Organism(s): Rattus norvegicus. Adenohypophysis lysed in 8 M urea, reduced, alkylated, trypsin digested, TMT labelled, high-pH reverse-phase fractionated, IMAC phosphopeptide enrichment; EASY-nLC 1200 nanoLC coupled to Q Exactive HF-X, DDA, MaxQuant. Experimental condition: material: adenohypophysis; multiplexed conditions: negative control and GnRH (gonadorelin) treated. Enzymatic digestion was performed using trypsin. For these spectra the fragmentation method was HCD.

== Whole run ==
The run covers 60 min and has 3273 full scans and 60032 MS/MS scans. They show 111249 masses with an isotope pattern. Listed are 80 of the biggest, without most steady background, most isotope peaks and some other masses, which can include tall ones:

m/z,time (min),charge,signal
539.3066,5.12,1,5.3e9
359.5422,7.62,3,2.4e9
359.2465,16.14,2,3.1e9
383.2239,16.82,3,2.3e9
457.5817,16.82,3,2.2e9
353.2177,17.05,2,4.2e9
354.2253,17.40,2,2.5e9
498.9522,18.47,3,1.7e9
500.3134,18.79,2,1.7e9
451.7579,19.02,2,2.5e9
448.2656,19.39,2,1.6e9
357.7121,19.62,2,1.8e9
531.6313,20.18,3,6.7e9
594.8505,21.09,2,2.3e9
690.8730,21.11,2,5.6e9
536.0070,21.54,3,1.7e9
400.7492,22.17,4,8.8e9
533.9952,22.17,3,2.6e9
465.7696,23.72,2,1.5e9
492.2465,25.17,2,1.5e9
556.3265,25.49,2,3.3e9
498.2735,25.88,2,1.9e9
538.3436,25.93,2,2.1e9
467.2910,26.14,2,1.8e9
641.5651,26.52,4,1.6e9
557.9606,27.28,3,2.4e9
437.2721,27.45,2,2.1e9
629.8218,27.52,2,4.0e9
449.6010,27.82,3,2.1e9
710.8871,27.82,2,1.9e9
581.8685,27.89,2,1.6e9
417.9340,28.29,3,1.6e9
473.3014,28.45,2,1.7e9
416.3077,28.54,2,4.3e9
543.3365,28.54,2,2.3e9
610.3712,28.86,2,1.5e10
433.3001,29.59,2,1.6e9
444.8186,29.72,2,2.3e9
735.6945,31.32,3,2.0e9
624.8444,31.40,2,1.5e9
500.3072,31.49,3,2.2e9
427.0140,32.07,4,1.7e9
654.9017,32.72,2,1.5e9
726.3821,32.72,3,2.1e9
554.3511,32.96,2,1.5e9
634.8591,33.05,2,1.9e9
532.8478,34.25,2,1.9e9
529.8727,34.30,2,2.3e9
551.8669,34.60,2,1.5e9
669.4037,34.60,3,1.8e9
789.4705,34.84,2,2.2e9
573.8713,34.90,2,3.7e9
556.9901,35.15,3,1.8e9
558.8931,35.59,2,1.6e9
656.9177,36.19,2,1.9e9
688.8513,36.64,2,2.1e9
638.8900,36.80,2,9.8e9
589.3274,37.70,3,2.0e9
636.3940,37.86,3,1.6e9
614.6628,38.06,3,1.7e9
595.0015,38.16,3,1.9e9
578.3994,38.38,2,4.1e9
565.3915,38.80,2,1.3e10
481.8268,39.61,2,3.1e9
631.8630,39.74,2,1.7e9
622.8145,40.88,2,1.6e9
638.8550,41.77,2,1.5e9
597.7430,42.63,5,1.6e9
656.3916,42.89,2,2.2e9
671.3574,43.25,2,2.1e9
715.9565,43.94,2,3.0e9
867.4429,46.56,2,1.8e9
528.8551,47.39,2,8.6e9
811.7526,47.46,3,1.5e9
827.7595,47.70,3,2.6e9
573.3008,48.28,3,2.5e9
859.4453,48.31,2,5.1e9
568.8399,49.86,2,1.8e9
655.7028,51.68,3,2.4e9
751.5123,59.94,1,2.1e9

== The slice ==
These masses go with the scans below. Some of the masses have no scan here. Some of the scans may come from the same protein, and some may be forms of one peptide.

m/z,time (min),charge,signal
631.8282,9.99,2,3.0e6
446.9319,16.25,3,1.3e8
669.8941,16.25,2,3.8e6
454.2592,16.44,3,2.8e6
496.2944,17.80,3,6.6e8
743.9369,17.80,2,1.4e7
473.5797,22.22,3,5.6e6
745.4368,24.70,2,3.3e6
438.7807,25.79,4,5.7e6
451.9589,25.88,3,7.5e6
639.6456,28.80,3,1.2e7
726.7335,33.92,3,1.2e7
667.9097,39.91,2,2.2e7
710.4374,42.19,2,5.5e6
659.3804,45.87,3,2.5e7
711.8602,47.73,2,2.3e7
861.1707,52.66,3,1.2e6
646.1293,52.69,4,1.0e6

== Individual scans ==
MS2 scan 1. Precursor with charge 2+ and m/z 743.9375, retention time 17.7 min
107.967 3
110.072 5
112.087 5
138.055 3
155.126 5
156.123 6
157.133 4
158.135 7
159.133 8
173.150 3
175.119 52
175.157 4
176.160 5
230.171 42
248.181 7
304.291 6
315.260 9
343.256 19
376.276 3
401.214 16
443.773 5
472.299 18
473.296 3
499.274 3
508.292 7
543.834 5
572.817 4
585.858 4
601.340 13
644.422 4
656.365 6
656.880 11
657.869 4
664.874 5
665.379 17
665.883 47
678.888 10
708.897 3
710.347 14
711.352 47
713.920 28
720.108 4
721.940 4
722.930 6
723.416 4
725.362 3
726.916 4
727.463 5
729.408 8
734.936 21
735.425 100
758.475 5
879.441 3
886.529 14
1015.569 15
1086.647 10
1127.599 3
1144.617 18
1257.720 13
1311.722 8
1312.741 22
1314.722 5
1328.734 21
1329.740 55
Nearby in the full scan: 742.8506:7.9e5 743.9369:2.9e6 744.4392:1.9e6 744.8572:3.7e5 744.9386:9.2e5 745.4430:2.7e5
Ion assignments:
y1 +R 175.119
y3 +PE 401.214
y4 +K(tmt) 758.475
y5 +Q 886.529
y5^2 443.773
y6 +E 1015.569
y6^2 508.292
y7 +E 1144.617
y7^2 572.817
b1 +(tmt)-L 343.256
b2 +E 472.299
b3 +E 601.340
b4 +Q 729.408
b5 +K(tmt) 1086.647
b5^2 543.834
b7 +PE 1312.741
b7^2 656.880
y7-NH3 1127.599
a1 315.260
precursor-H2O^2 734.936
precursor-NH3^2 735.425
imm R-NH3 112.087
whole tag 230.171
Peptide candidates:
#1 (tmt)-LEEQK(tmt)PER | 0.99

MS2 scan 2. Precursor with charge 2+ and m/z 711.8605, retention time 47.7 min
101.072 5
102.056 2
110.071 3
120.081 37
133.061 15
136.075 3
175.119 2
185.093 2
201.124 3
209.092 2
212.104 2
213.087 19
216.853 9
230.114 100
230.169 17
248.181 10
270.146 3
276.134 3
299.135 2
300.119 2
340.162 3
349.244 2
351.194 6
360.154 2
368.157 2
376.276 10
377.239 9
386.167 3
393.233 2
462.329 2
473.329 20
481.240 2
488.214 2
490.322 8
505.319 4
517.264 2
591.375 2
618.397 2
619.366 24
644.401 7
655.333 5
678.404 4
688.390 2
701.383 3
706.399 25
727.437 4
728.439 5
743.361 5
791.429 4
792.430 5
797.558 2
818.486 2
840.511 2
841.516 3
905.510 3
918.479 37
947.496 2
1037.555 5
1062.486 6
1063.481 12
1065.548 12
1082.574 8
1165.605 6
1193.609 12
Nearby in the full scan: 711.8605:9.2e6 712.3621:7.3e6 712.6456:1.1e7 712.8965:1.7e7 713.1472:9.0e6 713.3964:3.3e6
Ion assignments:
y1 +N 133.061
y2 +P 230.114
b1 +(tmt)-F 377.239
b2 +L 490.322
b3 +E 619.366
b4 +S 706.399
b6 +PD 918.479
b7 +F 1065.548
b8 +Q 1193.609
y2-H2O 212.104
y2-NH3 213.087
y3-H2O 340.162
y4-NH3 488.214
b4-H2O 688.390
a1 349.244
a2 462.329
a3 591.375
a4 678.404
a7 1037.555
a8 1165.605
SP internal 185.093
FQ internal 276.134
SPD internal 300.119
PDF internal 360.154
imm Q 101.072
imm E 102.056
imm F 120.081
whole tag 230.169
Peptide candidates:
#1 (tmt)-FLESPDFQPN | 0.99

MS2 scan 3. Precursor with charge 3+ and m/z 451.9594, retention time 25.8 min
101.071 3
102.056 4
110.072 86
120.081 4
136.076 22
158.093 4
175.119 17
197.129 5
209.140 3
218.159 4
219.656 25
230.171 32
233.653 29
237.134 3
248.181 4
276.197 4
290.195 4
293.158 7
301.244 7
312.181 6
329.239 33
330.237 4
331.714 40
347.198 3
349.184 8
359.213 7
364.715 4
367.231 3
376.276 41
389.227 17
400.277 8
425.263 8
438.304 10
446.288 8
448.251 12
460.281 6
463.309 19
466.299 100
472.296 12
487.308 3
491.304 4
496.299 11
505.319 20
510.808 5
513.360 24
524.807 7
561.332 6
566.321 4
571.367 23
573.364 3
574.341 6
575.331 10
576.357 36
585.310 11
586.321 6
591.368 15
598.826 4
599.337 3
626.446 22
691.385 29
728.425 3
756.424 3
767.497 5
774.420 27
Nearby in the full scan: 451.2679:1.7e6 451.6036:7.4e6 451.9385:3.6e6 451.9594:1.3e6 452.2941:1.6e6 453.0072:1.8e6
Ion assignments:
y1 +K(tmt) 376.276
y2 +S 463.309
y3 +Q 591.368
y4 +H 728.425
y4^2 364.715
b2 +(tmt)-GL 400.277
b3 +L 513.360
b4 +I 626.446
b6^2 +HQ 446.288
y3-NH3 574.341
imm Q 101.071
imm H 110.072
whole tag 230.171
Peptide candidates:
#1 (tmt)-GLLIHQSK(tmt) | 0.99

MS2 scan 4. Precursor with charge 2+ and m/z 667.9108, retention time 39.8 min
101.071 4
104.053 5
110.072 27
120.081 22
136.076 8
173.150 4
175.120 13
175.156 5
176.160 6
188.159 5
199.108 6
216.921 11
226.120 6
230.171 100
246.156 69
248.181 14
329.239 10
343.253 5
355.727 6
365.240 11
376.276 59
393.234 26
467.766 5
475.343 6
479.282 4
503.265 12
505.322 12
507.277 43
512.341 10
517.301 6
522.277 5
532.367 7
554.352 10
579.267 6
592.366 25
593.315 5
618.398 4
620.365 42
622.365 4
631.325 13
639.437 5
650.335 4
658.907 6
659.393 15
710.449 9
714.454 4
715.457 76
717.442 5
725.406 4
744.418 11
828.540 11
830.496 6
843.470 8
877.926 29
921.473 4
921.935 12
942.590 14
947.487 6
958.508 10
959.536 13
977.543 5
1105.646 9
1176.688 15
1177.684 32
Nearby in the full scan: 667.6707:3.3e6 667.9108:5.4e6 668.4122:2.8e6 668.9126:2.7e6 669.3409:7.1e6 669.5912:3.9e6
Ion assignments:
y1 +K(tmt) 376.276
y2 +E 505.322
y3 +L 618.398
y4 +P 715.457
y5 +L 828.540
y6 +N 942.590
b1 +(tmt)-Y 393.234
b2 +N 507.277
b3 +L 620.365
b5 +PL 830.496
b6 +E 959.536
a1 365.240
a2 479.282
a3 592.366
precursor-H2O^2 658.907
precursor-NH3^2 659.393
imm Y 136.076
whole tag 230.171
Peptide candidates:
#1 (tmt)-YNLPLEK(tmt) | 0.99

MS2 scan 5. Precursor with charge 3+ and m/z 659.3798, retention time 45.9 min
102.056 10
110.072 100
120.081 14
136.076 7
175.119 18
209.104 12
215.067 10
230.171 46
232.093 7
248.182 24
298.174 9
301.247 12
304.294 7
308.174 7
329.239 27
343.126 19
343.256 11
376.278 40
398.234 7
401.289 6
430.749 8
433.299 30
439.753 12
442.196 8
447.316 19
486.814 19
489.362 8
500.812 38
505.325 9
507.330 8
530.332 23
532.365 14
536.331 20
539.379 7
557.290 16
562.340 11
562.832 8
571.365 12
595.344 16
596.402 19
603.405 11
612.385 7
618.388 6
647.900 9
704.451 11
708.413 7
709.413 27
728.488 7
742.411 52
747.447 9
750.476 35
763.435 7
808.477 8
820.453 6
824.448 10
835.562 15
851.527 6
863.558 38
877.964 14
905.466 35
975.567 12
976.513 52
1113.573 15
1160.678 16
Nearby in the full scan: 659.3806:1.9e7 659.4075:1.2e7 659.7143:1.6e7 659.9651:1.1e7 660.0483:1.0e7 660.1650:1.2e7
Ion assignments:
y1 +R 175.119
y3 +LI 401.289
y4 +E 530.332
y6 +PD 742.411
y8 +AY 976.513
y9 +H 1113.573
y9^2 557.290
y15^2 824.448
b1 +(tmt)-V 329.239
b3 +PL 539.379
b4 +G 596.402
b6 +PG 750.476
b7 +L 863.558
b8^2 +H 500.812
b9^2 +A 536.331
a1 301.247
a7 835.562
HA internal 209.104
GLH internal 308.174
imm E 102.056
imm H 110.072
imm Y 136.076
whole tag 230.171
Peptide candidates:
#1 (tmt)-VPLGPGLHAYPDELIR | 0.99

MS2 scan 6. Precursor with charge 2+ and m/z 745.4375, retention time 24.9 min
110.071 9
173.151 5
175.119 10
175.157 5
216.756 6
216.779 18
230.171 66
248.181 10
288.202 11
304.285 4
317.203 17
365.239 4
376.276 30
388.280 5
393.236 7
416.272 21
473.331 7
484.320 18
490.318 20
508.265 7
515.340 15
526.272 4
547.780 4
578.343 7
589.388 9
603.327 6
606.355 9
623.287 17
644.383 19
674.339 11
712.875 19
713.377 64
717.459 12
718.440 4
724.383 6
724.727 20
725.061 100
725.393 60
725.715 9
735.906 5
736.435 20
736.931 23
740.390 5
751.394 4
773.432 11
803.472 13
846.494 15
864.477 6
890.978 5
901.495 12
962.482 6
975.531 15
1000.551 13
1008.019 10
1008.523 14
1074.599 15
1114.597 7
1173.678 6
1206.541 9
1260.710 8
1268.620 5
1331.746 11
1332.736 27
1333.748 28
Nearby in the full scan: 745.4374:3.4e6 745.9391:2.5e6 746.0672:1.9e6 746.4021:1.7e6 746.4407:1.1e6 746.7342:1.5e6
Ion assignments:
y1 +K(tmt) 376.276
y2 +N 490.318
y3 +V 589.388
y4 +Q 717.459
y5 +E 846.494
y6 +E 975.531
y7 +V 1074.599
y8 +V 1173.678
b1 +(tmt)-S 317.203
b2 +V 416.272
b3 +V 515.340
b4 +E 644.383
b5 +E 773.432
b6 +Q 901.495
b7 +V 1000.551
b8 +N 1114.597
y8-H2O^2 578.343
a2 388.280
precursor-H2O^2 736.435
precursor-NH3^2 736.931
whole tag 230.171
Peptide candidates:
#1 (tmt)-SVVEEQVNK(tmt) | 0.99

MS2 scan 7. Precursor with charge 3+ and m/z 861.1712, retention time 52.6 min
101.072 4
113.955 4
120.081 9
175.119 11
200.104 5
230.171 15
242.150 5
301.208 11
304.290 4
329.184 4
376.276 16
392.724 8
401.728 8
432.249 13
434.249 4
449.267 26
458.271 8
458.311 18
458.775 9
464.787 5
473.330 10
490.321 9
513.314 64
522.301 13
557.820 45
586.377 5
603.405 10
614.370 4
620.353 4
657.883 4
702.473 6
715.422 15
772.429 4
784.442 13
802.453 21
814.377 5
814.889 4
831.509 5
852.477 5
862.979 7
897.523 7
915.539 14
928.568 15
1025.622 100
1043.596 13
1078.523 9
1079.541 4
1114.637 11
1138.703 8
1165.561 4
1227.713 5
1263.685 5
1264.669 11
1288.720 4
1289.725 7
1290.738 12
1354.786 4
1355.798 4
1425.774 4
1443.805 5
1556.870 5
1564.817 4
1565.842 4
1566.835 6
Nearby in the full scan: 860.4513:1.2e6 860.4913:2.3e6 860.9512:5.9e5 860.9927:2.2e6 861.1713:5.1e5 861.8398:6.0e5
Ion assignments:
y1 +K(tmt) 376.276
y2 +N 490.321
y3 +L 603.405
y4 +V 702.473
y5 +E 831.509
y6 +P 928.568
y6^2 464.787
y7 +P 1025.622
y7^2 513.314
y8 +L 1138.703
y10 +SE 1354.786
b1 +(tmt)-A 301.208
b4 +VSV 586.377
b5 +E 715.422
b6 +S 802.453
b7 +L 915.539
b8 +Q 1043.596
b9 +A 1114.637
b10 +L 1227.713
b12 +SE 1443.805
b13 +L 1556.870
b6-H2O 784.442
b7-H2O 897.523
b12-H2O 1425.774
QA internal 200.104
LQ internal 242.150
SLQ internal 329.184
imm Q 101.072
whole tag 230.171
y10 iso1 1355.798
Peptide candidates:
#1 (tmt)-AVSVESLQALSELPPEVLNK(tmt) | 0.99

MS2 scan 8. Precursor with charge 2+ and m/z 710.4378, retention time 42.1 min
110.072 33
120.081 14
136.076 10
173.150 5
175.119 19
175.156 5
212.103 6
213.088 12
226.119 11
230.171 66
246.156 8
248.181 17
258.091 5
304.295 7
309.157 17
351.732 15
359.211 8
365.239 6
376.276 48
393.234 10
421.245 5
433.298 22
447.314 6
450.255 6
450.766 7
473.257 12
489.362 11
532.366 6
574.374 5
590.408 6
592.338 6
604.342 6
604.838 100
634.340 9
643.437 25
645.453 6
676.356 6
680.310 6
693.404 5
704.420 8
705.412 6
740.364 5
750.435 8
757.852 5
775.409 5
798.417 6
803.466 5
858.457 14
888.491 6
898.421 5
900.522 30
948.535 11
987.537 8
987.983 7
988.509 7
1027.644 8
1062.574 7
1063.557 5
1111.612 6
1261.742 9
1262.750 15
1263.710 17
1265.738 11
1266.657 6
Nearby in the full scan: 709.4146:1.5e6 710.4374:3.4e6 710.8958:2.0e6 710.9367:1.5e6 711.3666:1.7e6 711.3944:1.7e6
Ion assignments:
y1 +K(tmt) 376.276
y2 +G 433.298
y3 +V 532.366
y4 +L 645.453
y8 1027.644
b1 +(tmt)-Y 393.234
b2 +G 450.255
b4 +PE 676.356
b5 +V 775.409
b6 +L 888.491
a1 365.239
imm Y 136.076
whole tag 230.171
Peptide candidates:
#1 (tmt)-YGPEVLVGK(tmt) | 0.99

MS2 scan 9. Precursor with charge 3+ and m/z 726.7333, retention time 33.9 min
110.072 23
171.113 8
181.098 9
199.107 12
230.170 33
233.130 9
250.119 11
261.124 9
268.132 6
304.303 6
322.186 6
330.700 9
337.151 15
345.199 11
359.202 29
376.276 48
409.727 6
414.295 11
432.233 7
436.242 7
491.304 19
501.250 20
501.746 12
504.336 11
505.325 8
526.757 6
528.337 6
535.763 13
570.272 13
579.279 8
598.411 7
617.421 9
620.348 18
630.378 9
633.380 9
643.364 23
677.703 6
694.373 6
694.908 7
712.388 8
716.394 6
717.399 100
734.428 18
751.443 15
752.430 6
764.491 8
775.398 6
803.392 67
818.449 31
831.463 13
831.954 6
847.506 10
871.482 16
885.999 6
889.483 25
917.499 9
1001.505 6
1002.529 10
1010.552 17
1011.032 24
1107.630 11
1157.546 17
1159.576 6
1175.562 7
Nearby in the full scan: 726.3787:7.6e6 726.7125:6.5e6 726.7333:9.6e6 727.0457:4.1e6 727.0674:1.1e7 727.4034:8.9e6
Ion assignments:
y1 +K(tmt) 376.276
y2 +Q 504.336
y3 +I 617.421
y4 +F 764.491
y13^2 917.499
b1 +(tmt)-D 345.199
b2 +S 432.233
whole tag 230.170
Peptide candidates:
#1 (tmt)-DSPTQEREELFIQK(tmt) | 0.90
Apparently also in the isolation window: (tmt)-AINDC(cam)PTSSLATPEDK(tmt) [z=3] - b2 414.295, y2 491.304, b3 528.337, y3 620.348, b4 643.364, y4 717.399, b5 803.392, y5 818.449, y6 889.483, b9 1175.562

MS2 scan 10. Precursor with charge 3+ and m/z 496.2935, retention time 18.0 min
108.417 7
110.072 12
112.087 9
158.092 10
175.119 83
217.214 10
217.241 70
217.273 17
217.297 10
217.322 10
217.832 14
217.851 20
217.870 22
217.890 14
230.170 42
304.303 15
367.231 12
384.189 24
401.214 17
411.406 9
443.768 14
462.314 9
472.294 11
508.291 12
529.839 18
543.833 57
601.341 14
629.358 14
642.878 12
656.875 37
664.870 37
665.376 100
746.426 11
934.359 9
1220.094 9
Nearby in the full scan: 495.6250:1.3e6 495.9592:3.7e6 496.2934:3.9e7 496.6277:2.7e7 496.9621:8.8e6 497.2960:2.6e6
Same neutral mass as scan 1, at another charge and at about the same time. The peaks in common include scan 1's b2, b3, b5^2, b7^2, y1, y3, y5^2 and y6^2.
Ion assignments:
y1 +R 175.119
y3 +PE 401.214
y5^2 +QK(tmt) 443.768
y6^2 +E 508.291
b2 +(tmt)-LE 472.294
b3 +E 601.341
b5^2 +QK(tmt) 543.833
b7^2 +PE 656.875
y1-NH3 158.092
y3-NH3 384.189
imm R-NH3 112.087
whole tag 230.170
Peptide candidates:
#1 (tmt)-LEEQK(tmt)PER | 0.90

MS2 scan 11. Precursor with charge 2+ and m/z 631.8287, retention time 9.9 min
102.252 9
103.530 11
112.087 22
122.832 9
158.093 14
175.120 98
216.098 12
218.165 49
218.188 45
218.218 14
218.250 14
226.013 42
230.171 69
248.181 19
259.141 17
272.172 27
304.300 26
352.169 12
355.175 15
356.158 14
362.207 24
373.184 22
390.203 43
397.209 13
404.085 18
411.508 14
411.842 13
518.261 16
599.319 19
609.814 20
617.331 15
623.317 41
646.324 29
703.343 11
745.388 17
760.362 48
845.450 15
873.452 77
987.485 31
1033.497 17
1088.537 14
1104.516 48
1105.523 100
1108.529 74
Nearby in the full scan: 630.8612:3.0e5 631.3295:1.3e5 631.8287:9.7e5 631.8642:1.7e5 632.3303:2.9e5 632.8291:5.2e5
Ion assignments:
y1 +R 175.120
y6 617.331
y7 +Q 745.388
b1 +(tmt)-C(cam) 390.203
b2 +Q 518.261
b3 +Q 646.324
b4 +G 703.343
b5 +G 760.362
b6 +I 873.452
b7 +N 987.485
b8 +T 1088.537
y1-NH3 158.093
y2-NH3 259.141
y3-NH3 373.184
y6-H2O 599.319
a1 362.207
a6 845.450
precursor-NH3^2 623.317
NT internal 216.098
imm R-NH3 112.087
whole tag 230.171
Peptide candidates:
#1 (tmt)-C(cam)QQGGINTR | 0.99

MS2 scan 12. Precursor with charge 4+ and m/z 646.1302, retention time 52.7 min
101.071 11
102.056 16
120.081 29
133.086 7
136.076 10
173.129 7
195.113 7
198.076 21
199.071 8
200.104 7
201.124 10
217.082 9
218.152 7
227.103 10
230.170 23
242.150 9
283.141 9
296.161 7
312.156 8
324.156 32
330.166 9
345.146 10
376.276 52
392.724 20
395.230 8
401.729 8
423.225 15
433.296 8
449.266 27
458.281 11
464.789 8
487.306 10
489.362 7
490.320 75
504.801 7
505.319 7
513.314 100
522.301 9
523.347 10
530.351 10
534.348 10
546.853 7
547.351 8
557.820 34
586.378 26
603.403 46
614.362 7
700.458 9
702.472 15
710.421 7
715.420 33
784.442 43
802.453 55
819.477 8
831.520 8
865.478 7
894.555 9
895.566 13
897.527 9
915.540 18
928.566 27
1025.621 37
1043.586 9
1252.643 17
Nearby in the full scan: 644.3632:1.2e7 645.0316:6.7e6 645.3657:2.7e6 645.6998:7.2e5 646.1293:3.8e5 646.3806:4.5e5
Same neutral mass as scan 7, at another charge and at about the same time. The peaks in common include scan 7's y2, y3, y4, y5, y6, y6^2, y7 and y7^2.
Ion assignments:
y1 +K(tmt) 376.276
y2 +N 490.320
y3 +L 603.403
y4 +V 702.472
y5 +E 831.520
y6 +P 928.566
y6^2 464.789
y7 +P 1025.621
y7^2 513.314
b3 +(tmt)-AVS 487.306
b4 +V 586.378
b5 +E 715.420
b6 +S 802.453
b7 +L 915.540
b8 +Q 1043.586
y7-NH3^2 504.801
b6-H2O 784.442
b7-H2O 897.527
SL-CO internal 173.129
PP internal 195.113
ES-H2O internal 199.071
QA internal 200.104
SL internal 201.124
ES internal 217.082
PE internal 227.103
LQ internal 242.150
ESL-H2O internal 312.156
PPE internal 324.156
ESL internal 330.166
PPEV internal 423.225
imm Q 101.071
imm E 102.056
whole tag 230.170
Peptide candidates:
#1 (tmt)-AVSVESLQALSELPPEVLNK(tmt) | 0.99

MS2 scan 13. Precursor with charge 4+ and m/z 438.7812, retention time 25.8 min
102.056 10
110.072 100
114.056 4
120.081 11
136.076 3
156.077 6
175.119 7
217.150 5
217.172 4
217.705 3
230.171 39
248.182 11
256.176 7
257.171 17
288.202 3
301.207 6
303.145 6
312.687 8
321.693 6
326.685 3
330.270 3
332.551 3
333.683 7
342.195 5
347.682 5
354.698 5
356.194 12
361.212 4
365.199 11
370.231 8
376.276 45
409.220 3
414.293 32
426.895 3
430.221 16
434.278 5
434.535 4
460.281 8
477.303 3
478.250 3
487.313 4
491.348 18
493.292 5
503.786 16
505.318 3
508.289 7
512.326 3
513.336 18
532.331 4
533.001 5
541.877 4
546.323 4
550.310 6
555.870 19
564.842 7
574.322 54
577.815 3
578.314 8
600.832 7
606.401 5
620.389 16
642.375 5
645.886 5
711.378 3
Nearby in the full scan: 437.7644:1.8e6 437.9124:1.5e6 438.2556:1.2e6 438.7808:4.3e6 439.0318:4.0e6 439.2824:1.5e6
Ion assignments:
y1 +K(tmt) 376.276
y2 +H 513.336
y2^2 257.171
y3 +E 642.375
y3^2 321.693
y5^2 +K(tmt)E 564.842
b1 +(tmt)-A 301.207
b2 +L 414.293
b5^2 +PLK(tmt) 491.348
b6^2 +E 555.870
b7^2 +E 620.389
y3-H2O^2 312.687
precursor-H2O^4 434.278
K(tmt)E internal 487.313
imm E 102.056
imm H 110.072
whole tag 230.171
Peptide candidates:
#1 (tmt)-ALPLK(tmt)EEHK(tmt) | 0.99

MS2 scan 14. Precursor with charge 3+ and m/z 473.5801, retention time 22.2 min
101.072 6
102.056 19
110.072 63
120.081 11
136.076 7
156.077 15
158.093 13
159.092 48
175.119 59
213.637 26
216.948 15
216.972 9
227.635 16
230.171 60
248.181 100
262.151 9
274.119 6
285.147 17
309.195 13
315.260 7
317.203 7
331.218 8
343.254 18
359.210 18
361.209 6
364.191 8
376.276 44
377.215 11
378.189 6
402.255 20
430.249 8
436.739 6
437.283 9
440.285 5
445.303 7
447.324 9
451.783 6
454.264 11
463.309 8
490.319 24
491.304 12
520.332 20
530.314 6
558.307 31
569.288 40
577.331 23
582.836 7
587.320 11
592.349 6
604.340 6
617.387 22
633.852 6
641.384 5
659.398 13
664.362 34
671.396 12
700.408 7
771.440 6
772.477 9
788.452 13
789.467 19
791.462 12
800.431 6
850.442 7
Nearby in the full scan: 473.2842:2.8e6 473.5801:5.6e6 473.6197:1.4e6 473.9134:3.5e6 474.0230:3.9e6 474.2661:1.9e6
Ion assignments:
y1 +R 175.119
y3 +TT 377.215
y5 +SL 577.331
y6 +S 664.362
y7 +W 850.442
b1 +(tmt)-S 317.203
b2 +H 454.264
b2^2 227.635
b3 +D 569.288
b3^2 285.147
b4^2 +W 378.189
y1-NH3 158.093
imm H 110.072
imm W 159.092
whole tag 230.171
Peptide candidates:
#1 (tmt)-SHDWSSLTTR | 0.99

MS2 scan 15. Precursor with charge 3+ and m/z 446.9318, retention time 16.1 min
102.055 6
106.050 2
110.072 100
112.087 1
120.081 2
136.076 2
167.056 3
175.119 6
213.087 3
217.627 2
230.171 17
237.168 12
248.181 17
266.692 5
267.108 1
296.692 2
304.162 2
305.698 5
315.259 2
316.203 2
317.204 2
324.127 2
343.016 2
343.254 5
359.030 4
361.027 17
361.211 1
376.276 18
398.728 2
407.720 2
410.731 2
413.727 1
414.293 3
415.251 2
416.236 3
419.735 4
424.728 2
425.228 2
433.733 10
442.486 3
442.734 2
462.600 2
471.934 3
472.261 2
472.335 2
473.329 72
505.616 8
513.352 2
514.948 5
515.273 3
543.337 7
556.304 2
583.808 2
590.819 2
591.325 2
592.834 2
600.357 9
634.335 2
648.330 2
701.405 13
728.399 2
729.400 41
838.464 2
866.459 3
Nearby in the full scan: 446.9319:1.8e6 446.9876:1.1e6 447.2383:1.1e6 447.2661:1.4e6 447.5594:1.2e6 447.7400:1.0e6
Ion assignments:
y1 +K(tmt) 376.276
y2 +P 473.329
y2^2 237.168
y3^2 +H 305.698
y5^2 +GE 398.728
b1 +(tmt)-I 343.254
b2 +A 414.293
b3 +E 543.337
b4 +G 600.357
b5 +E 729.400
b6 +H 866.459
b6^2 433.733
y4-H2O^2 361.211
b6-H2O^2 424.728
a1 315.259
a5 701.405
a6 838.464
EH internal 267.108
imm E 102.055
imm H 110.072
whole tag 230.171
b6-H2O^2 iso1 425.228
Peptide candidates:
#1 (tmt)-IAEGEHPK(tmt) | 0.99

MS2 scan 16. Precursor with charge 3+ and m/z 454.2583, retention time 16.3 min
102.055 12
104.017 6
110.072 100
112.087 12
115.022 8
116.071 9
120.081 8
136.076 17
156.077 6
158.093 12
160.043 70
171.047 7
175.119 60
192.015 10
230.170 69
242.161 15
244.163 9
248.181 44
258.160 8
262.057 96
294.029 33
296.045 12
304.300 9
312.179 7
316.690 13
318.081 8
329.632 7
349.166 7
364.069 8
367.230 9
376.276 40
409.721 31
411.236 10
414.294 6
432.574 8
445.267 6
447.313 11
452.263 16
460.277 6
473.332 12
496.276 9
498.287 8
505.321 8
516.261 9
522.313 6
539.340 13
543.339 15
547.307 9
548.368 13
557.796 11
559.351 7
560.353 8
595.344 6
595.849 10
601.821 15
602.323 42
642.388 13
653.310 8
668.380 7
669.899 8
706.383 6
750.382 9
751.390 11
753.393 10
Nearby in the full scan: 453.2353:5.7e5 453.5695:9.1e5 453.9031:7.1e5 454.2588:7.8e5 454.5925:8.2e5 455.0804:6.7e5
Ion assignments:
y1 +K(tmt) 376.276
y2 +P 473.332
y5^2 +GE(na)H 409.721
b2 +(tmt)-IA 414.294
b3 +E 543.339
b5 +GE(na) 751.390
imm E 102.055
imm H 110.072
whole tag 230.170
Peptide candidates:
#1 (tmt)-IAEGEHPK(tmt) with a sodium ion in place of a proton (+21.982 Da) (unlocalised) | 0.40

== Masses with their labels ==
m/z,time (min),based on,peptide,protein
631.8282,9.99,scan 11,(tmt)-C(cam)QQGGINTR,Cul7
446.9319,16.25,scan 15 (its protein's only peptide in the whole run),(tmt)-IAEGEHPK(tmt),Stt3b (rests on one peptide)
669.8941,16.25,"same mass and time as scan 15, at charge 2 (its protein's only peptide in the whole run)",(tmt)-IAEGEHPK(tmt),Stt3b (rests on one peptide)
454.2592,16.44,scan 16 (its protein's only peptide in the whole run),(tmt)-IAEGEHPK(tmt) with a sodium ion in place of a proton (+21.982 Da); the site is not settled (only a guess),"Stt3b, if the peptide is right (rests on one peptide)"
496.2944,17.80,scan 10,(tmt)-LEEQK(tmt)PER,Tpt1
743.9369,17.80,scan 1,(tmt)-LEEQK(tmt)PER,Tpt1
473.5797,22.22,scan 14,(tmt)-SHDWSSLTTR,Cul7
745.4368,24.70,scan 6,(tmt)-SVVEEQVNK(tmt),Cul7
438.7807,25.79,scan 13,(tmt)-ALPLK(tmt)EEHK(tmt),Ppp2r5d
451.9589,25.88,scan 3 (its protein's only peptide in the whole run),(tmt)-GLLIHQSK(tmt),Lpin1 (rests on one peptide)
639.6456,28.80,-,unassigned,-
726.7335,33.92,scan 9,(tmt)-DSPTQEREELFIQK(tmt),Ppp2r5d
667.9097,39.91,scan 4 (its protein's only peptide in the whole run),(tmt)-YNLPLEK(tmt),Mug2 (rests on one peptide)
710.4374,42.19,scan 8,(tmt)-YGPEVLVGK(tmt),Cul7
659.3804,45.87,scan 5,(tmt)-VPLGPGLHAYPDELIR,Cul7
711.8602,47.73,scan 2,(tmt)-FLESPDFQPN,Ppp2r5d
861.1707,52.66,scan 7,(tmt)-AVSVESLQALSELPPEVLNK(tmt),Cul7
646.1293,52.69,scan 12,(tmt)-AVSVESLQALSELPPEVLNK(tmt),Cul7

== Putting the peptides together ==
- Scans 2, 9 and 13: 3 peptides of Serine/threonine-protein phosphatase 2A 56 kDa regulatory subunit (Ppp2r5d, A0A8I6A6K6). These scans cover residues 177-190, 289-298 and 381-389 of its 671 residues.
- Scans 5, 6, 7, 8, 11, 12 and 14: 6 peptides of Cullin-7 (Cul7, D3ZEF4). These scans cover residues 12-27, 556-564, 929-937, 1101-1110, 1126-1134 and 1475-1494 of its 1692 residues.